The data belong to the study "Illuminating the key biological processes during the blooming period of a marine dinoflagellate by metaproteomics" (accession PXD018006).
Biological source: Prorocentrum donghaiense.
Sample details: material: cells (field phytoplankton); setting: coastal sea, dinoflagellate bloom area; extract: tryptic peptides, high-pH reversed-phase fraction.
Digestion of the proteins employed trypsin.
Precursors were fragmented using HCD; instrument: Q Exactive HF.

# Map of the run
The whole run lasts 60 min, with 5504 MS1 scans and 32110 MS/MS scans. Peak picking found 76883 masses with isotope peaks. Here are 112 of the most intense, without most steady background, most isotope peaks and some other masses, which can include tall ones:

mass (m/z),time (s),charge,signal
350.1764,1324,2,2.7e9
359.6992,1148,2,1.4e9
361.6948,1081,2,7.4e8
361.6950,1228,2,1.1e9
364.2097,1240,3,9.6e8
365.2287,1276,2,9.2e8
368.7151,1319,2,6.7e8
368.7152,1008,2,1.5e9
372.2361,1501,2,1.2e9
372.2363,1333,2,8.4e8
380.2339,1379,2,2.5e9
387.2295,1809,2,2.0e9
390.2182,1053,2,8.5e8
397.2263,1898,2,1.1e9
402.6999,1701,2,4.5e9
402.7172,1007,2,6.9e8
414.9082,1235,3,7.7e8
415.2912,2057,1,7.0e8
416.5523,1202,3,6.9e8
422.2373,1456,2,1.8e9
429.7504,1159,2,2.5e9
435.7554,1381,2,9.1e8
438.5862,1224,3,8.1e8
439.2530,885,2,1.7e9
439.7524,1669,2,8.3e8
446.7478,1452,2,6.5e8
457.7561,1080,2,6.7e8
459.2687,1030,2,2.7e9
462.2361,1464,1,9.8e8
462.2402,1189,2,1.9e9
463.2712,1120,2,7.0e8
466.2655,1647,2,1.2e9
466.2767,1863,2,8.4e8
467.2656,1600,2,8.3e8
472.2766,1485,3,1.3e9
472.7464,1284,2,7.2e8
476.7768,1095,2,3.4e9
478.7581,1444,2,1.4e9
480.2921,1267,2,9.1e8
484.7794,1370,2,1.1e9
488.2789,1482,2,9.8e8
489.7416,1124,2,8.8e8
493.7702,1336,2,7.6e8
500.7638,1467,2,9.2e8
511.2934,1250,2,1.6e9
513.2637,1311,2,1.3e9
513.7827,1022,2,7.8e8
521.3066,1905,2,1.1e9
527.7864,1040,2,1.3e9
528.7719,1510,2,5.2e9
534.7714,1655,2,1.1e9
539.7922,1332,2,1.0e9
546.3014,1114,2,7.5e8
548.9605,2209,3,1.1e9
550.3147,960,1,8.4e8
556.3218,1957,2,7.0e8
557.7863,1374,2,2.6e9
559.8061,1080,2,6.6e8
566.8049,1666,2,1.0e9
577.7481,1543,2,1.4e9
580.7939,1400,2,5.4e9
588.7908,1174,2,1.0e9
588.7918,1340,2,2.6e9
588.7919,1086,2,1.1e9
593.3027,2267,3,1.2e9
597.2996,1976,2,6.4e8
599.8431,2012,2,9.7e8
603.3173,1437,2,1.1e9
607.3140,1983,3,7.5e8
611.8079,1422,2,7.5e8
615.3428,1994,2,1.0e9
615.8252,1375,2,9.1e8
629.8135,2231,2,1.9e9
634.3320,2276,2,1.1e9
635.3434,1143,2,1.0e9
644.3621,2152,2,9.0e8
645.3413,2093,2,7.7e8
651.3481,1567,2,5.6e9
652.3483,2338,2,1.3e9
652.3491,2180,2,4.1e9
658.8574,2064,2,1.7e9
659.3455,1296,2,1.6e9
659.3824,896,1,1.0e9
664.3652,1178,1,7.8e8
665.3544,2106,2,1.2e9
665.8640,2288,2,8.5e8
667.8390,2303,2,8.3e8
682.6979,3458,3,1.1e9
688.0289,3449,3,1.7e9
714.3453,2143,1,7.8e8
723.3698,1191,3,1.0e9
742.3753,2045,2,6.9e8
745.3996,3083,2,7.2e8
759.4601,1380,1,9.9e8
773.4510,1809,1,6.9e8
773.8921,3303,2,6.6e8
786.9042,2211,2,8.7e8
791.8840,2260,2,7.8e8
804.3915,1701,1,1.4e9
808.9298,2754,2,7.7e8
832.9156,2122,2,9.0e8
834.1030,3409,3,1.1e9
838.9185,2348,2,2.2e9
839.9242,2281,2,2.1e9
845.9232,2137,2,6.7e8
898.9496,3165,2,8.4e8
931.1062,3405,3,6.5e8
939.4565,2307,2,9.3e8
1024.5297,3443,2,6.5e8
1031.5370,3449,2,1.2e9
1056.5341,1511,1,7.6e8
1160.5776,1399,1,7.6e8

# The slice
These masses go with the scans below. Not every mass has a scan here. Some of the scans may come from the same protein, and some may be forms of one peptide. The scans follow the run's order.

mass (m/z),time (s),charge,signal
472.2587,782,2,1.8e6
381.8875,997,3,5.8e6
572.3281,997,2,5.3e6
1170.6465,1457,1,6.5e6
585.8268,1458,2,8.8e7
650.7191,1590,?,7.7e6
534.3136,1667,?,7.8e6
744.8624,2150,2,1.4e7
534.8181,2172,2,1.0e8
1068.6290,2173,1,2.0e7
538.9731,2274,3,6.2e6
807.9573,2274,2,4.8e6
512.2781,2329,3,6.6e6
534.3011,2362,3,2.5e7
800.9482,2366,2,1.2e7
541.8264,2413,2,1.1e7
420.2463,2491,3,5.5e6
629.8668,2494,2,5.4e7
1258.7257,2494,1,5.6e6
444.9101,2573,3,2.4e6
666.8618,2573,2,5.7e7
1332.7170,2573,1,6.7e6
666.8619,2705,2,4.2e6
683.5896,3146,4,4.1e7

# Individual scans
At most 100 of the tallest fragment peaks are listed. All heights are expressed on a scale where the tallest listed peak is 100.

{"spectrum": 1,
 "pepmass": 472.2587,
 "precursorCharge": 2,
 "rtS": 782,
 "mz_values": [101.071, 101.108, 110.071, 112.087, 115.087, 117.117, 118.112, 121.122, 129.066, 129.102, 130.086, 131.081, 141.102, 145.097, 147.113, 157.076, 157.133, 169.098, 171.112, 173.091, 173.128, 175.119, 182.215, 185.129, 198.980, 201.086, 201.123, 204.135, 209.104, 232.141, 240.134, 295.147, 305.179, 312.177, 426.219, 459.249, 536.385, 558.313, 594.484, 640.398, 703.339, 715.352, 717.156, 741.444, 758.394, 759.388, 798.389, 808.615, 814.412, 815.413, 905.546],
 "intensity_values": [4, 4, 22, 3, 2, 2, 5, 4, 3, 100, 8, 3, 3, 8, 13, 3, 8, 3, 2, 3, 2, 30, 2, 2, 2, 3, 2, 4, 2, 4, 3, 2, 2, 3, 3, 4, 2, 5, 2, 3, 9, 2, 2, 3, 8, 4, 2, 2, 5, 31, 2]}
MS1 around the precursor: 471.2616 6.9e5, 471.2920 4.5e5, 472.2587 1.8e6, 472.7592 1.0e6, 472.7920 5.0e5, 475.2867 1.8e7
Marked peaks:
a1: 101.108
Imm-H: 110.071
Imm-R-NH3: 112.087
b2-NH3: 169.098
y1: 175.119
b3-NH3: 240.134
y2-NH3: 295.147
y2: 312.177
y3: 459.249
y4: 558.313
y6: 758.394
y7-NH3: 798.389
y7: 815.413
Peptide call: KGAEVFHR
ID confidence: confident
Protein: PUB domain-containing protein (PCOR1329_LOCUS30117, A0ABN9SJN9, Prorocentrum cordatum)

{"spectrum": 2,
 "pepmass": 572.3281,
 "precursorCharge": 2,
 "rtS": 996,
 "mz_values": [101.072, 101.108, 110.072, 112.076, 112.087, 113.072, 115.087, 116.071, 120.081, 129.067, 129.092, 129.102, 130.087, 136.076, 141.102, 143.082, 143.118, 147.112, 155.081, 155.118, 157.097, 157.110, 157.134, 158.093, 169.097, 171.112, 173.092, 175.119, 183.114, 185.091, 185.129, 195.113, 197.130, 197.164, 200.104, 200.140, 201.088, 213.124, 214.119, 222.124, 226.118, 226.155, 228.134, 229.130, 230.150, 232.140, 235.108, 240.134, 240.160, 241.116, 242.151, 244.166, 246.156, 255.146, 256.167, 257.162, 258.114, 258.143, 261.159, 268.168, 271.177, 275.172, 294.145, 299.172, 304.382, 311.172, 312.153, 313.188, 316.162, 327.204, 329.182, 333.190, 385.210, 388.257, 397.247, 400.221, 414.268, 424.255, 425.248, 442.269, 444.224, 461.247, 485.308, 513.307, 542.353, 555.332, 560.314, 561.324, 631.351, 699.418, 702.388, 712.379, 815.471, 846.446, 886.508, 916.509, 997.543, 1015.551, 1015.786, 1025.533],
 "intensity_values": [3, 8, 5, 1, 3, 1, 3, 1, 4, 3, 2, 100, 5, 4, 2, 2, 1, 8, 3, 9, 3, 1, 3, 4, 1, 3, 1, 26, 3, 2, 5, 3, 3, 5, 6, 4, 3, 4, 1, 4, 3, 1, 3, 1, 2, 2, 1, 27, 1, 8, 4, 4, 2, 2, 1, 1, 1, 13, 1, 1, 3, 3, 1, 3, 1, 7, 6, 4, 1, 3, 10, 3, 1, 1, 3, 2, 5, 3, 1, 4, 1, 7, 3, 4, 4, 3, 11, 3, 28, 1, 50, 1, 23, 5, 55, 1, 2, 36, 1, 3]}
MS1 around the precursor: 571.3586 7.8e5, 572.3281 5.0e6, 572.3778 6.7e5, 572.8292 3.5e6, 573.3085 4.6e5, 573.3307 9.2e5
Marked peaks:
Imm-Q: 101.072
a1: 101.108
Imm-R-NH3: 112.087
int(AA-CO): 115.087
int(AA): 143.082
int(AV-CO): 143.118
y1-H2O: 157.110
int(AL-CO): 157.134
y1-NH3: 158.093
int(AV): 171.112
int(Q(+0.98)A-CO): 173.092
y1: 175.119
int(AL): 185.129
int(VQ-CO): 200.140
int(Q(+0.98)A): 201.088
int(VQ): 228.134
y2-NH3: 229.130
a2: 230.150
b2-H2O: 240.134
b2-NH3: 241.116
int(AAV): 242.151
y2: 246.156
int(ALA): 256.167
b2: 258.143
int(AVQ): 299.172
b3-H2O: 311.172
b3-NH3: 312.153
y3-NH3: 316.162
int(ALAA): 327.204
b3: 329.182
y3: 333.190
int(Q(+0.98)ALA): 385.210
a4: 414.268
b4-H2O: 424.255
b4: 442.269
y4-NH3: 444.224
y4: 461.247
a5: 485.308
b5: 513.307
y5: 560.314
y6: 631.351
y7: 702.388
y8: 815.471
y9: 886.508
y10-H2O: 997.543
y10: 1015.551
Peptide call: KQ(+0.98)ALAAVQSAR
ID confidence: confident
Protein: Uncharacterized protein (PCOR1329_LOCUS33872, A0ABN9SYR4, Prorocentrum cordatum)

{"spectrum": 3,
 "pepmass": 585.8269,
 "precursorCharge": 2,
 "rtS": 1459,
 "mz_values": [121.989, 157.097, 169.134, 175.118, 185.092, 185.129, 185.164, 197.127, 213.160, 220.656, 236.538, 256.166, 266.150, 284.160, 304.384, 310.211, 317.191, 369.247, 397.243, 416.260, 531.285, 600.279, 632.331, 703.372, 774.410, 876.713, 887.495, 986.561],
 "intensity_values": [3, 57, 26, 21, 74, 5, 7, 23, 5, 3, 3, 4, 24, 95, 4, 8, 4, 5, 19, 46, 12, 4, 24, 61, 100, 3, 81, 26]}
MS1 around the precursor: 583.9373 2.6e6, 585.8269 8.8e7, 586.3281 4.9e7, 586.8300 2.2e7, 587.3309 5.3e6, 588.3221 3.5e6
Marked peaks:
a2: 157.097
int(PV-CO): 169.134
y1: 175.118
b2: 185.092
int(LA): 185.129
int(VL-CO): 185.164
int(PV): 197.127
int(VL): 213.160
a3: 256.166
b3-H2O: 266.150
b3: 284.160
int(PVL): 310.211
y3: 317.191
a4: 369.247
b4: 397.243
y4: 416.260
y5: 531.285
y6: 632.331
y7: 703.372
y8: 774.410
y9: 887.495
y10: 986.561
Peptide call: SPVLAATDVAAR
ID confidence: confident
Protein: Helicase C-terminal domain-containing protein (PCOR1329_LOCUS68117, A0ABN9WNQ3, Prorocentrum cordatum)

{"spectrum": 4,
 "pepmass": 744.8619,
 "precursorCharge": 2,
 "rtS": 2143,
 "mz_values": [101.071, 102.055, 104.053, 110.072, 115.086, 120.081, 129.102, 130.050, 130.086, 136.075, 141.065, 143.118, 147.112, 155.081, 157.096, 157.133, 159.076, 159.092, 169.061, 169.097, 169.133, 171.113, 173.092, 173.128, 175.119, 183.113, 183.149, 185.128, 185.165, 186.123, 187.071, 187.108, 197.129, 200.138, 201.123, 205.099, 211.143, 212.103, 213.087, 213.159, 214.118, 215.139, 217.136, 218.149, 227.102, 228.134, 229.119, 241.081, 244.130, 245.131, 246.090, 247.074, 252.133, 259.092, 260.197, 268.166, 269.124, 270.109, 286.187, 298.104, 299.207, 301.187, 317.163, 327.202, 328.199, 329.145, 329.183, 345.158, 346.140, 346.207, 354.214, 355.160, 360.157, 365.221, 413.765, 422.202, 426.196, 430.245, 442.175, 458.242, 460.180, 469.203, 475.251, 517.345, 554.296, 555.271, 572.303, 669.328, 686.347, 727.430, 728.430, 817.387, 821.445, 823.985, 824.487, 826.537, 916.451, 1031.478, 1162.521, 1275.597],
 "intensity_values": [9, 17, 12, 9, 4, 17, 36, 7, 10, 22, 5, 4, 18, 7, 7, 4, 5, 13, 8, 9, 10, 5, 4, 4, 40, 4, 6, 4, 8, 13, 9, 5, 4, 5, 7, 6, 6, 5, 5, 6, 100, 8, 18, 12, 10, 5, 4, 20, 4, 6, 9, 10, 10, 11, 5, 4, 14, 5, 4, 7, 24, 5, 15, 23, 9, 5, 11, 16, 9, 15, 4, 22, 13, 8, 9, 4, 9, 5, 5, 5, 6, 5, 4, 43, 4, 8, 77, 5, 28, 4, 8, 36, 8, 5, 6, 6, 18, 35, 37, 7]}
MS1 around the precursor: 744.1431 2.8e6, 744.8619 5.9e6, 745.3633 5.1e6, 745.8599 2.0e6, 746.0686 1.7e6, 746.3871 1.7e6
Marked peaks:
Imm-Q: 101.071
Imm-E: 102.055
Imm-M: 104.053
y1-H2O: 129.102
y1-NH3: 130.086
y1: 147.112
a3: 186.123
y2-H2O: 200.138
y2-NH3: 201.123
b3: 214.118
y2: 218.149
a4: 299.207
b4: 327.202
y3-H2O: 328.199
int(EQA): 329.145
y3-NH3: 329.183
int(VMN): 345.158
int(MDV): 346.140
y3: 346.207
int(PEQ): 355.160
int(IMD): 360.157
int(PEQA): 426.196
a5: 430.245
b5: 458.242
int(NPEQ): 469.203
y4: 475.251
y5-H2O: 554.296
y5-NH3: 555.271
y5: 572.303
y6: 686.347
y7: 817.387
y8: 916.451
y9: 1031.478
y10: 1162.521
y11: 1275.597
Peptide call: GGVIMDVMNPEQAK
ID confidence: confident
Protein: pyridoxal 5'-phosphate synthase (glutamine hydrolyzing) (PCOR1329_LOCUS48270, A0ABN9UG76, Prorocentrum cordatum)

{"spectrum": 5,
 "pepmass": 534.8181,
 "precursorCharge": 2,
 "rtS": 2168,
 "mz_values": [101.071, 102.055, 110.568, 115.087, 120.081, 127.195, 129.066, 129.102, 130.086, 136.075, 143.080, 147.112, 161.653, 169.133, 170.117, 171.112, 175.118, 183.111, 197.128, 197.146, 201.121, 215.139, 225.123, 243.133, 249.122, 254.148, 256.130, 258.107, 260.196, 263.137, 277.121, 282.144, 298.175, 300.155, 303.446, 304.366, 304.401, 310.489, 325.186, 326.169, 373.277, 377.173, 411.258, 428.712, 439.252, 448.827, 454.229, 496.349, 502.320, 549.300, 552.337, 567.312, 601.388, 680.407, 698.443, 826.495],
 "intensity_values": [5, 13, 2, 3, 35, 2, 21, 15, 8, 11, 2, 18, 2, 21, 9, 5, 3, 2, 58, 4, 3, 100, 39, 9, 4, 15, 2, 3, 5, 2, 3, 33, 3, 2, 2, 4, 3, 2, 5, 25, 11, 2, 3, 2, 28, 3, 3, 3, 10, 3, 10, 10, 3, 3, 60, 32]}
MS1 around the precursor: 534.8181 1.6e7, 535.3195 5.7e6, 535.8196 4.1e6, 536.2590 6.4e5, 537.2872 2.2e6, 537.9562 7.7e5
Marked peaks:
int(GA-CO): 101.071
a1: 102.055
int(GA): 129.066
y1-H2O: 129.102
y1-NH3: 130.086
y1: 147.112
int(PV-CO): 169.133
int(IG): 171.112
int(PV): 197.128
a2: 215.139
b2-H2O: 225.123
b2: 243.133
y2: 260.196
b3-H2O: 282.144
b3: 300.155
int(GAPV): 325.186
int(PVE): 326.169
y3: 373.277
int(PVEL): 439.252
y4: 502.320
b6-H2O: 549.300
int(PVELL): 552.337
b6: 567.312
y5: 601.388
y6: 698.443
y8: 826.495
Peptide call: EIGAPVELLK
ID confidence: confident
Protein: pyridoxal 5'-phosphate synthase (glutamine hydrolyzing) (PCOR1329_LOCUS48270, A0ABN9UG76, Prorocentrum cordatum)

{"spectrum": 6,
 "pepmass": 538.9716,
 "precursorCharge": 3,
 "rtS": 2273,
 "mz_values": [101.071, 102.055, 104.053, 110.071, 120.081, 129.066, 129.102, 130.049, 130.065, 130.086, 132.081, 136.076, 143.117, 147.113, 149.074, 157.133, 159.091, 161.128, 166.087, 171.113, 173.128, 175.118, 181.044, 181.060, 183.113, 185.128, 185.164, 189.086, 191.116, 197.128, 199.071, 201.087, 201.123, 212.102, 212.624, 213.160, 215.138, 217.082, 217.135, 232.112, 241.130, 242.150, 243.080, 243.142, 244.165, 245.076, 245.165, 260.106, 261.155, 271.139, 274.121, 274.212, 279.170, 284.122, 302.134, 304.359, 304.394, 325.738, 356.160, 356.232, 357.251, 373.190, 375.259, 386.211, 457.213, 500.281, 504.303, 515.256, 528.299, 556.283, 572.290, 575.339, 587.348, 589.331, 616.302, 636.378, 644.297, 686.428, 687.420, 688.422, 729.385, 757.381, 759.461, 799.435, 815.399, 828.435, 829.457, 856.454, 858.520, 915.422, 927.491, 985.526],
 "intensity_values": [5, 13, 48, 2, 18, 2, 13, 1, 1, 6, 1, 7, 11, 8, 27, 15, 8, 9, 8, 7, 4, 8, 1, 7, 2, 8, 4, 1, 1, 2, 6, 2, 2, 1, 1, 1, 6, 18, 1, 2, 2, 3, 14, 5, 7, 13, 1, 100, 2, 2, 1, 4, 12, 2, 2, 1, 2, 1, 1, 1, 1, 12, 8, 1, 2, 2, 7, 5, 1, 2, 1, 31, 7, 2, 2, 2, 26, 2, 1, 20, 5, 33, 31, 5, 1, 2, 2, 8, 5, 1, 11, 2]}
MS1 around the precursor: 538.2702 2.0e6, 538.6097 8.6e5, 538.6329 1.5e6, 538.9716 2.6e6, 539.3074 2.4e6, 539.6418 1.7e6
Marked peaks: -
Peptide call: unidentified

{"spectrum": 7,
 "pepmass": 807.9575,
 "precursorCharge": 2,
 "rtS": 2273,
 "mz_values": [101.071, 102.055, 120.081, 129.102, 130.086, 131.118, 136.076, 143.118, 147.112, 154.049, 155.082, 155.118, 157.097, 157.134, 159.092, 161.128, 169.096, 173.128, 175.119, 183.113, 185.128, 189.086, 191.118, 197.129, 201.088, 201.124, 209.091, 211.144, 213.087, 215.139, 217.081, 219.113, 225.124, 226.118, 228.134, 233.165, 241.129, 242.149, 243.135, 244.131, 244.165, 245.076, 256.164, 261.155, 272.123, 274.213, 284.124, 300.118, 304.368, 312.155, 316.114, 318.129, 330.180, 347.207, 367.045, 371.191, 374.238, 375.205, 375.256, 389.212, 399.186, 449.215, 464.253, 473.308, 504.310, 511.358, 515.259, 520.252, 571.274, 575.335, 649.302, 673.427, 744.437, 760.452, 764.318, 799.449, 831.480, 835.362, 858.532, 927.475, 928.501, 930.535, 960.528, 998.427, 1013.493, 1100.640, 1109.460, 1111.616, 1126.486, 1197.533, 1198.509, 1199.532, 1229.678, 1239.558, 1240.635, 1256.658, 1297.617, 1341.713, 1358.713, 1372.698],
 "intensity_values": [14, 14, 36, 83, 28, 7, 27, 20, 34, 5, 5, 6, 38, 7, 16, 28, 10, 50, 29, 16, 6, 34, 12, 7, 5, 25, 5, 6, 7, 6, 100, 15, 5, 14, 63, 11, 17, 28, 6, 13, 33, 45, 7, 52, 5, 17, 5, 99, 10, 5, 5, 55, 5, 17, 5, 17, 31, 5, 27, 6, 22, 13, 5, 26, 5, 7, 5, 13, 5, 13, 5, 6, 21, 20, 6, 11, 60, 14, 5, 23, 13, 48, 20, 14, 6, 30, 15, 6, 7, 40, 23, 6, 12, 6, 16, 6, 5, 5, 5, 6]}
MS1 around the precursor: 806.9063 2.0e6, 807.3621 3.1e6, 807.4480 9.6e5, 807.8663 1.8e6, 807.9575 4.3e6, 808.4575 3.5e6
Marked peaks: -
Peptide call: none found

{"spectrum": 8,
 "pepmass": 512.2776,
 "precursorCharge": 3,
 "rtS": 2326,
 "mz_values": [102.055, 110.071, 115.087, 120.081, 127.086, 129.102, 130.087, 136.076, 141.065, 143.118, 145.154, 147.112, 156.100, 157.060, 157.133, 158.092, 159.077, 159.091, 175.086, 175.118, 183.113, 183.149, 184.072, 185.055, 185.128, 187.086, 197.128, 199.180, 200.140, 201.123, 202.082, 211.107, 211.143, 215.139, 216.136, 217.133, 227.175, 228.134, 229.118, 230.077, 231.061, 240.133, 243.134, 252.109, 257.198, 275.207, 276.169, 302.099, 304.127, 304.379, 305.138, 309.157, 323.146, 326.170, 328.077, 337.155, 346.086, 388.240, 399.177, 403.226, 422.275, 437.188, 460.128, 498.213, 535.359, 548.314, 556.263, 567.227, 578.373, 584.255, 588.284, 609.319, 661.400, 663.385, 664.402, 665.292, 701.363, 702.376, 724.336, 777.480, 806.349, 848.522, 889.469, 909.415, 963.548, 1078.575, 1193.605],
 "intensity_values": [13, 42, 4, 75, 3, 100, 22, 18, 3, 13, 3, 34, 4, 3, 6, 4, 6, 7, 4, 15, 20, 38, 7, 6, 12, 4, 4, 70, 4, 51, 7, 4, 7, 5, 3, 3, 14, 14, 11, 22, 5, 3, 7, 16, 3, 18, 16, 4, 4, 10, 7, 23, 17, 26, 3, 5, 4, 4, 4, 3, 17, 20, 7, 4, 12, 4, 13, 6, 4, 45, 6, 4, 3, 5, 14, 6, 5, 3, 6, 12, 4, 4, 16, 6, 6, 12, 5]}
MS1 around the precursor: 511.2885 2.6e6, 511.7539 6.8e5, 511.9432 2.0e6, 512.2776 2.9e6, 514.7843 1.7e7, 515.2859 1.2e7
Marked peaks:
Imm-E: 102.055
Imm-F: 120.081
y1-H2O: 129.102
y1-NH3: 130.087
y1: 147.112
a2: 199.180
b2: 227.175
y2-H2O: 257.198
y2: 275.207
int(DDA): 302.099
int(DDD): 346.086
y3: 422.275
int(NDDD): 460.128
y4: 535.359
y5: 664.402
y6: 777.480
y7: 848.522
y8: 963.548
y9: 1078.575
y10: 1193.605
Peptide call: ILNDDDALELFKK isolated at M+1
ID confidence: confident
Protein: Uncharacterized protein (PCOR1329_LOCUS33872, A0ABN9SYR4, Prorocentrum cordatum)

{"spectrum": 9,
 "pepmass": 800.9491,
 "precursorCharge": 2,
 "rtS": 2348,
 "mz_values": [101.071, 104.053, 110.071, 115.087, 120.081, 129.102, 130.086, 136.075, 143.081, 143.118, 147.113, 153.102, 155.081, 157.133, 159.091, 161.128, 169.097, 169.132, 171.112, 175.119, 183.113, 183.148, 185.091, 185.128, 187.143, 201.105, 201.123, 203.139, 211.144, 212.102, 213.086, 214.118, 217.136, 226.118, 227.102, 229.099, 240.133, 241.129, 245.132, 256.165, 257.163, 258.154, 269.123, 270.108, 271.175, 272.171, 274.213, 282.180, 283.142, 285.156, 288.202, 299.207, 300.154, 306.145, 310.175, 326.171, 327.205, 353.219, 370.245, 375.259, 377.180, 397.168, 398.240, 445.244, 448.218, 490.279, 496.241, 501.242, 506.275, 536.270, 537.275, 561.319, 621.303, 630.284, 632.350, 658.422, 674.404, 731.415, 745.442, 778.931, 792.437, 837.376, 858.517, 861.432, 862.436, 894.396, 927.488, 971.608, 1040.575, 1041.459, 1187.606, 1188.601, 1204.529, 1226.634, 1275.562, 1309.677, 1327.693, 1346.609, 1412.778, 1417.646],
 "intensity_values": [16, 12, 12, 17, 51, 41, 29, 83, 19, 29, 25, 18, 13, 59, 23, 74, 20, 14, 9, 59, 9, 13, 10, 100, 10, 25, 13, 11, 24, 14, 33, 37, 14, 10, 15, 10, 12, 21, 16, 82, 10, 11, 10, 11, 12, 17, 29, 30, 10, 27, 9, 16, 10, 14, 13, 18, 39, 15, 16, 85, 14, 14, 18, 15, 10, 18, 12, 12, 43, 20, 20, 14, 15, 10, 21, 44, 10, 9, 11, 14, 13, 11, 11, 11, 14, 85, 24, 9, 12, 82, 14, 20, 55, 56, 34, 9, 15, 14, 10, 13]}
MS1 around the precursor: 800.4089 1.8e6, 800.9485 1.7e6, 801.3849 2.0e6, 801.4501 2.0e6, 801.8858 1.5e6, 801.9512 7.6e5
Marked peaks:
Imm-Q: 101.071
y1-H2O: 129.102
y1-NH3: 130.086
y1: 147.113
b2-NH3: 241.129
b2: 258.154
y4: 490.279
y5: 561.319
y6: 674.404
y7: 745.442
precursor-NH3(2+): 792.437
b8: 927.488
b9: 1040.575
Peptide call: TRQEELVAIAETIK
ID confidence: probable
Protein: a variant or close relative of Uncharacterized protein (PCOR1329_LOCUS33872, A0ABN9SYR4, Prorocentrum cordatum)

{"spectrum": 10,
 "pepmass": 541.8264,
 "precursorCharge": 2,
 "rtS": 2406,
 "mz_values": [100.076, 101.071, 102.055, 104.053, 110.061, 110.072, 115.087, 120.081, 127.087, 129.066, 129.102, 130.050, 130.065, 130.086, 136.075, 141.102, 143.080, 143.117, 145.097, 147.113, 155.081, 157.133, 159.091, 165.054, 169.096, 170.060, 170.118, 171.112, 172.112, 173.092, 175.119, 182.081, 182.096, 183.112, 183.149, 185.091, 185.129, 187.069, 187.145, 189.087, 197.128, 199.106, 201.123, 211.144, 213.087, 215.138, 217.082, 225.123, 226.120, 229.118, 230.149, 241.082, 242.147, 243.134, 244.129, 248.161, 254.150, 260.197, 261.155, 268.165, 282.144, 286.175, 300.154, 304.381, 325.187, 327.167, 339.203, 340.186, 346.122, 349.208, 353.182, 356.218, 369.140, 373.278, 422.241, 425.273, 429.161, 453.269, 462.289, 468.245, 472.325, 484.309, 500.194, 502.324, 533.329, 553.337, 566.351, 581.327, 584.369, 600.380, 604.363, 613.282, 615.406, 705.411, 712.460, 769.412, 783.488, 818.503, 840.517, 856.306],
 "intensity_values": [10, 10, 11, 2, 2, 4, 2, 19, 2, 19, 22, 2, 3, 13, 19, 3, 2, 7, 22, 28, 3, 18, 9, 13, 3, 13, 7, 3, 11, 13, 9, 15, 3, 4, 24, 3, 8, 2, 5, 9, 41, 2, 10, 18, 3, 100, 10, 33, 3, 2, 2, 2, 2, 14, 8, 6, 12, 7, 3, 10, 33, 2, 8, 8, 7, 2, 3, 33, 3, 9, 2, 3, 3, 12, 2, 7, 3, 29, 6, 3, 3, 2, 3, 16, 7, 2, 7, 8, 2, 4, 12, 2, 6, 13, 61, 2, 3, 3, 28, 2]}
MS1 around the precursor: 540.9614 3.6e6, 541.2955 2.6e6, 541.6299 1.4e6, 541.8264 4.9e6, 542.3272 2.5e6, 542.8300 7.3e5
Marked peaks: -
Peptide call: unknown

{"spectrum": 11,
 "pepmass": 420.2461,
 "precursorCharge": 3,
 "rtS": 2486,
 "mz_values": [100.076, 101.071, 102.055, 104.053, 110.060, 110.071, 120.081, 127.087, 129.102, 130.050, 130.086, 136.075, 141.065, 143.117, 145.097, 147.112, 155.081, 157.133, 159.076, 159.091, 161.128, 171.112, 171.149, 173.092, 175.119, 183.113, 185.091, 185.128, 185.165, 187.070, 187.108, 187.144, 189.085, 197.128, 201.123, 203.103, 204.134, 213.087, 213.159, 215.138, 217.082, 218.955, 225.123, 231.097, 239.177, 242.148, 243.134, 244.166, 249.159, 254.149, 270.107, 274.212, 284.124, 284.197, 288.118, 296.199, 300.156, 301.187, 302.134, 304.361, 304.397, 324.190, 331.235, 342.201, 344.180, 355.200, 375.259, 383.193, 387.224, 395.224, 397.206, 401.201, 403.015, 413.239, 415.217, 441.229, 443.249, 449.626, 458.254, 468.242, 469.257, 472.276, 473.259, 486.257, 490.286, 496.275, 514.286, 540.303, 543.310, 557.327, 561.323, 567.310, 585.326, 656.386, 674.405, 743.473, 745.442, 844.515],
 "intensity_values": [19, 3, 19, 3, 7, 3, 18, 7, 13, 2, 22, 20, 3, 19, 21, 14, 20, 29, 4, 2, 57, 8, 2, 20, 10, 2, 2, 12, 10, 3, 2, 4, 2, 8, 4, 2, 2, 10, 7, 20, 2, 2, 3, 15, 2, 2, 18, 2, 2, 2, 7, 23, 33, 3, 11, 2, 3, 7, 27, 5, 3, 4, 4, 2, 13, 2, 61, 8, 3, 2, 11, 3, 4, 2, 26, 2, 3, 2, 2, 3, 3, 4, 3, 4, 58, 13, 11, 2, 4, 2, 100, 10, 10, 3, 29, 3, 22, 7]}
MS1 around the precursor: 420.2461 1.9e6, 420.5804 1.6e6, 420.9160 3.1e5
Marked peaks:
Imm-E: 102.055
y1-H2O: 129.102
y1-NH3: 130.086
b2-H2O: 141.065
y1: 147.112
b2: 159.076
b3-H2O: 270.107
int(AET-H2O): 284.124
b3: 288.118
int(AET): 302.134
int(ETI): 344.180
b4-H2O: 383.193
b4: 401.201
int(LAET): 415.217
y4-H2O: 472.276
y4-NH3: 473.259
y4: 490.286
b5-H2O: 496.275
b5: 514.286
y5-H2O: 543.310
a6: 557.327
y5: 561.323
b6-H2O: 567.310
b6: 585.326
y6: 674.405
y7: 745.442
Peptide call: SAELLALAETIK
ID confidence: confident
Protein: Uncharacterized protein (PCOR1329_LOCUS33872, A0ABN9SYR4, Prorocentrum cordatum)

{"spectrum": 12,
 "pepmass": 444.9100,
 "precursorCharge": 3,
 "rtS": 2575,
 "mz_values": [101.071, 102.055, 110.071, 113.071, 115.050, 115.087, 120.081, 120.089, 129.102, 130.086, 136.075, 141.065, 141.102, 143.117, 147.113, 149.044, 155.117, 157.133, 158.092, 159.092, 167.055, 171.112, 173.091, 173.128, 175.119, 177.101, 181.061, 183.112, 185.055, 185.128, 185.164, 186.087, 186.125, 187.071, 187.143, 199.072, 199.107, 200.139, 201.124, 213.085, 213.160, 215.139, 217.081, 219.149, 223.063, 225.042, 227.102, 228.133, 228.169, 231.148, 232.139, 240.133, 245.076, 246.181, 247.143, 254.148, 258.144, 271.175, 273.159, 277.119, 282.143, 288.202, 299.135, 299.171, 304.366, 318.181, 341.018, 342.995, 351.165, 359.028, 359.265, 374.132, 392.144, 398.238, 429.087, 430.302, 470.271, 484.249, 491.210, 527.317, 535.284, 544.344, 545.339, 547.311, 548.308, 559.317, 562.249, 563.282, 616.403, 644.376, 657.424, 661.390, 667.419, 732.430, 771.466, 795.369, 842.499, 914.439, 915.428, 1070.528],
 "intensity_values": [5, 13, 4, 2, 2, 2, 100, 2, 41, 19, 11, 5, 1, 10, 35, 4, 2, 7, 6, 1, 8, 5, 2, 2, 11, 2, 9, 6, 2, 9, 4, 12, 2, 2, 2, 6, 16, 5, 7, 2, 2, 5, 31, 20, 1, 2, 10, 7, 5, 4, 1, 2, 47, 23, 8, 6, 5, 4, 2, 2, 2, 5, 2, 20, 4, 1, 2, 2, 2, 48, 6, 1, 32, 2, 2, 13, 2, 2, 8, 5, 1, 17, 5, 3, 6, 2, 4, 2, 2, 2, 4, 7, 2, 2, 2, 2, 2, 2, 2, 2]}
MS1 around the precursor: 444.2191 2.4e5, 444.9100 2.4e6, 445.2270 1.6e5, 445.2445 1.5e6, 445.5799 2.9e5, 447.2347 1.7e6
Marked peaks:
Imm-E: 102.055
Imm-F: 120.081
y1-H2O: 129.102
y1-NH3: 130.086
int(VA-CO): 143.117
y1: 147.113
int(AI-CO): 157.133
int(AN-CO): 158.092
int(VA): 171.112
int(AI): 185.128
int(IV-CO): 185.164
int(AN): 186.087
int(NI-CO): 200.139
int(IV): 213.160
a2: 217.081
int(FV-CO): 219.149
int(NI): 228.133
y2-H2O: 228.169
b2: 245.076
y2: 246.181
int(FV): 247.143
int(EF): 277.119
int(ANI): 299.171
int(FVA): 318.181
y3: 359.265
b3-H2O: 374.132
b3: 392.144
int(VANI): 398.238
y4: 430.302
b4: 491.210
y5-NH3: 527.317
y5: 544.344
b5: 562.249
y6: 657.424
y7: 771.466
y8: 842.499
Peptide call: DEFVANINAIVK
ID confidence: confident
Protein: Uncharacterized protein (PCOR1329_LOCUS33872, A0ABN9SYR4, Prorocentrum cordatum)

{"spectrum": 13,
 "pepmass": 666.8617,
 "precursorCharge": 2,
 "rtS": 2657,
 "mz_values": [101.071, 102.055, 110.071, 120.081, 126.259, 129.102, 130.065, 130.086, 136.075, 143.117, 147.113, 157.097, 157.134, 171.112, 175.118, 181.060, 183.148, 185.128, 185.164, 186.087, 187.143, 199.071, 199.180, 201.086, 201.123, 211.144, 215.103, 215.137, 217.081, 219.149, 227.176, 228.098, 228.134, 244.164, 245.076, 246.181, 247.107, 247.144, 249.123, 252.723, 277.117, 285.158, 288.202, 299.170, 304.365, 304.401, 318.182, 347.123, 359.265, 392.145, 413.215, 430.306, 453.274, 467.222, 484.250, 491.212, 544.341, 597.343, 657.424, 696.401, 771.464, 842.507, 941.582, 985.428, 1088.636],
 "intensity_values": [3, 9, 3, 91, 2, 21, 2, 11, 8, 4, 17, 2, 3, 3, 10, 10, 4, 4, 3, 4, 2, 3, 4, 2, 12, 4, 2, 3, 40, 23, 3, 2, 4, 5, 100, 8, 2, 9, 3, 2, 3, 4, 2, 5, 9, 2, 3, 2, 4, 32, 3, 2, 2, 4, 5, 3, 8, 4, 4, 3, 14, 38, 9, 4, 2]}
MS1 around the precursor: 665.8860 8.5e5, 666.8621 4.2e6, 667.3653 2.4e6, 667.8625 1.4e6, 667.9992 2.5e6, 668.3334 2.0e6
The same neutral mass as scan 12, at another charge. The peaks in common include that scan's y1, y2, y3, y4, y5, y6, y7 and y8.
Marked peaks:
Imm-E: 102.055
Imm-F: 120.081
y1-H2O: 129.102
y1-NH3: 130.086
int(VA-CO): 143.117
y1: 147.113
int(AI-CO): 157.134
int(VA): 171.112
int(AI): 185.128
int(AN): 186.087
a2: 217.081
int(FV-CO): 219.149
int(NI): 228.134
b2: 245.076
y2: 246.181
int(FV): 247.144
int(EF-CO): 249.123
int(EF): 277.117
int(ANI): 299.170
int(FVA): 318.182
y3: 359.265
b3: 392.145
int(ANIN): 413.215
y4: 430.306
b4: 491.212
y5: 544.341
y6: 657.424
y7: 771.464
y8: 842.507
y9: 941.582
y10: 1088.636
Peptide call: DEFVANINAIVK
ID confidence: confident
Protein: Uncharacterized protein (PCOR1329_LOCUS33872, A0ABN9SYR4, Prorocentrum cordatum)

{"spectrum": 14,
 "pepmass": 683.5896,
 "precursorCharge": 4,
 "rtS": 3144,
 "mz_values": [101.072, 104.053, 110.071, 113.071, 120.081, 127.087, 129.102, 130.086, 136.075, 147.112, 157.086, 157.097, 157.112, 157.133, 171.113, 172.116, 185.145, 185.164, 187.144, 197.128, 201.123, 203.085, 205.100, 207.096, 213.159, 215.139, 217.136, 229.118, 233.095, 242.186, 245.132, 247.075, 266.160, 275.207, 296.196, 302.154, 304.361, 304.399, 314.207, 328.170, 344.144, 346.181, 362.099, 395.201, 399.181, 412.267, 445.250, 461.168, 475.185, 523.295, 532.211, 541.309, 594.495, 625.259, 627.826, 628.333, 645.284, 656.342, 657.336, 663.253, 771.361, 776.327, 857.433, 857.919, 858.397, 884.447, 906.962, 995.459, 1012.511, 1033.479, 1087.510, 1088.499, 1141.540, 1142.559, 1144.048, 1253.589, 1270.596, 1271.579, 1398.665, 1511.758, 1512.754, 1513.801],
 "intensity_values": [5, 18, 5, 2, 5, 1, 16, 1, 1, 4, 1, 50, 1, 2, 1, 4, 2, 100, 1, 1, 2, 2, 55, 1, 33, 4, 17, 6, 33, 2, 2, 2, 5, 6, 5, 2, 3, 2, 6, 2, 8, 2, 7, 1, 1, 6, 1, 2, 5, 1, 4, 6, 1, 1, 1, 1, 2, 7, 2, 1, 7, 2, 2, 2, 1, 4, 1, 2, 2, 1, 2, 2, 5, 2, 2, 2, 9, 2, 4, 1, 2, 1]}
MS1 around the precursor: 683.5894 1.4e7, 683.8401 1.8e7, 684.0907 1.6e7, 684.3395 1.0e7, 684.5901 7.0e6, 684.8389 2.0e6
Marked peaks:
Imm-Q: 101.072
Imm-M: 104.053
Imm-H: 110.071
y1-H2O: 129.102
y1-NH3: 130.086
y1: 147.112
y2: 275.207
y3: 412.267
y4-H2O: 523.295
y4: 541.309
y5: 656.342
b6-H2O: 657.336
y6: 771.361
y7: 884.447
y8: 1012.511
b19-NH3(2+): 1087.510
y9: 1141.540
Peptide call: VVSM(+15.99)IENMVAMLKQEQLDDEHKK
ID confidence: possible
Other contenders: VVSMIENMVAM(+15.99)LKQEQLDDEHKK (unlikely); VVSMIENM(+15.99)VAMLKQEQLDDEHKK (unlikely)
The site of the modification is ambiguous.
Protein: Uncharacterized protein (PCOR1329_LOCUS33872, A0ABN9SYR4, Prorocentrum cordatum)

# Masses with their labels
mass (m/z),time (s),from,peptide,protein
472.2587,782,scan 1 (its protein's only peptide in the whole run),KGAEVFHR,PUB domain-containing protein (A0ABN9SJN9) (rests on one peptide)
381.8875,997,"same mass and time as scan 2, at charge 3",KQ(+0.98)ALAAVQSAR,Uncharacterized protein (A0ABN9SYR4)
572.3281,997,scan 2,KQ(+0.98)ALAAVQSAR,Uncharacterized protein (A0ABN9SYR4)
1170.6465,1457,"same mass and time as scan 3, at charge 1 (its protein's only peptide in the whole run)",SPVLAATDVAAR,Helicase C-terminal domain-containing protein (A0ABN9WNQ3) (rests on one peptide)
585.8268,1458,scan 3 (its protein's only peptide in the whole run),SPVLAATDVAAR,Helicase C-terminal domain-containing protein (A0ABN9WNQ3) (rests on one peptide)
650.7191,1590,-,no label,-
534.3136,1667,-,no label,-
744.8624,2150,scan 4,GGVIMDVMNPEQAK,pyridoxal 5'-phosphate synthase (glutamine hydrolyzing) (A0ABN9UG76)
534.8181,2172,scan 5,EIGAPVELLK,pyridoxal 5'-phosphate synthase (glutamine hydrolyzing) (A0ABN9UG76)
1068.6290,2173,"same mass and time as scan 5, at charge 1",EIGAPVELLK,pyridoxal 5'-phosphate synthase (glutamine hydrolyzing) (A0ABN9UG76)
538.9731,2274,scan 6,no label,-
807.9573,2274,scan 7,no label,-
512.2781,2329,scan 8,ILNDDDALELFKK isolated at M+1,Uncharacterized protein (A0ABN9SYR4)
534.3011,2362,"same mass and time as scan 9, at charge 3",TRQEELVAIAETIK,a variant or close relative of Uncharacterized protein (A0ABN9SYR4)
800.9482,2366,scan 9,TRQEELVAIAETIK,a variant or close relative of Uncharacterized protein (A0ABN9SYR4)
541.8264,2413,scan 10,no label,-
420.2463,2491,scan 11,SAELLALAETIK,Uncharacterized protein (A0ABN9SYR4)
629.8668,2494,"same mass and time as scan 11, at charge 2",SAELLALAETIK,Uncharacterized protein (A0ABN9SYR4)
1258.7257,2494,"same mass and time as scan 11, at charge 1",SAELLALAETIK,Uncharacterized protein (A0ABN9SYR4)
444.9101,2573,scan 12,DEFVANINAIVK,Uncharacterized protein (A0ABN9SYR4)
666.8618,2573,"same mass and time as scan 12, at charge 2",DEFVANINAIVK,Uncharacterized protein (A0ABN9SYR4)
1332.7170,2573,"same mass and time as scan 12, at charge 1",DEFVANINAIVK,Uncharacterized protein (A0ABN9SYR4)
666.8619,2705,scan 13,DEFVANINAIVK,Uncharacterized protein (A0ABN9SYR4)
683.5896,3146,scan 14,VVSM(+15.99)IENMVAMLKQEQLDDEHKK (site uncertain),Uncharacterized protein (A0ABN9SYR4)

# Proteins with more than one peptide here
- Scans 2, 8, 9, 11, 12, 13 and 14: 6 peptides of Uncharacterized protein (PCOR1329_LOCUS33872, A0ABN9SYR4, Prorocentrum cordatum) or of its close relatives.
- Scans 4 and 5: 2 peptides of pyridoxal 5'-phosphate synthase (glutamine hydrolyzing) (PCOR1329_LOCUS48270, A0ABN9UG76, Prorocentrum cordatum). These scans cover residues 25-38 and 194-203 of its 322 residues.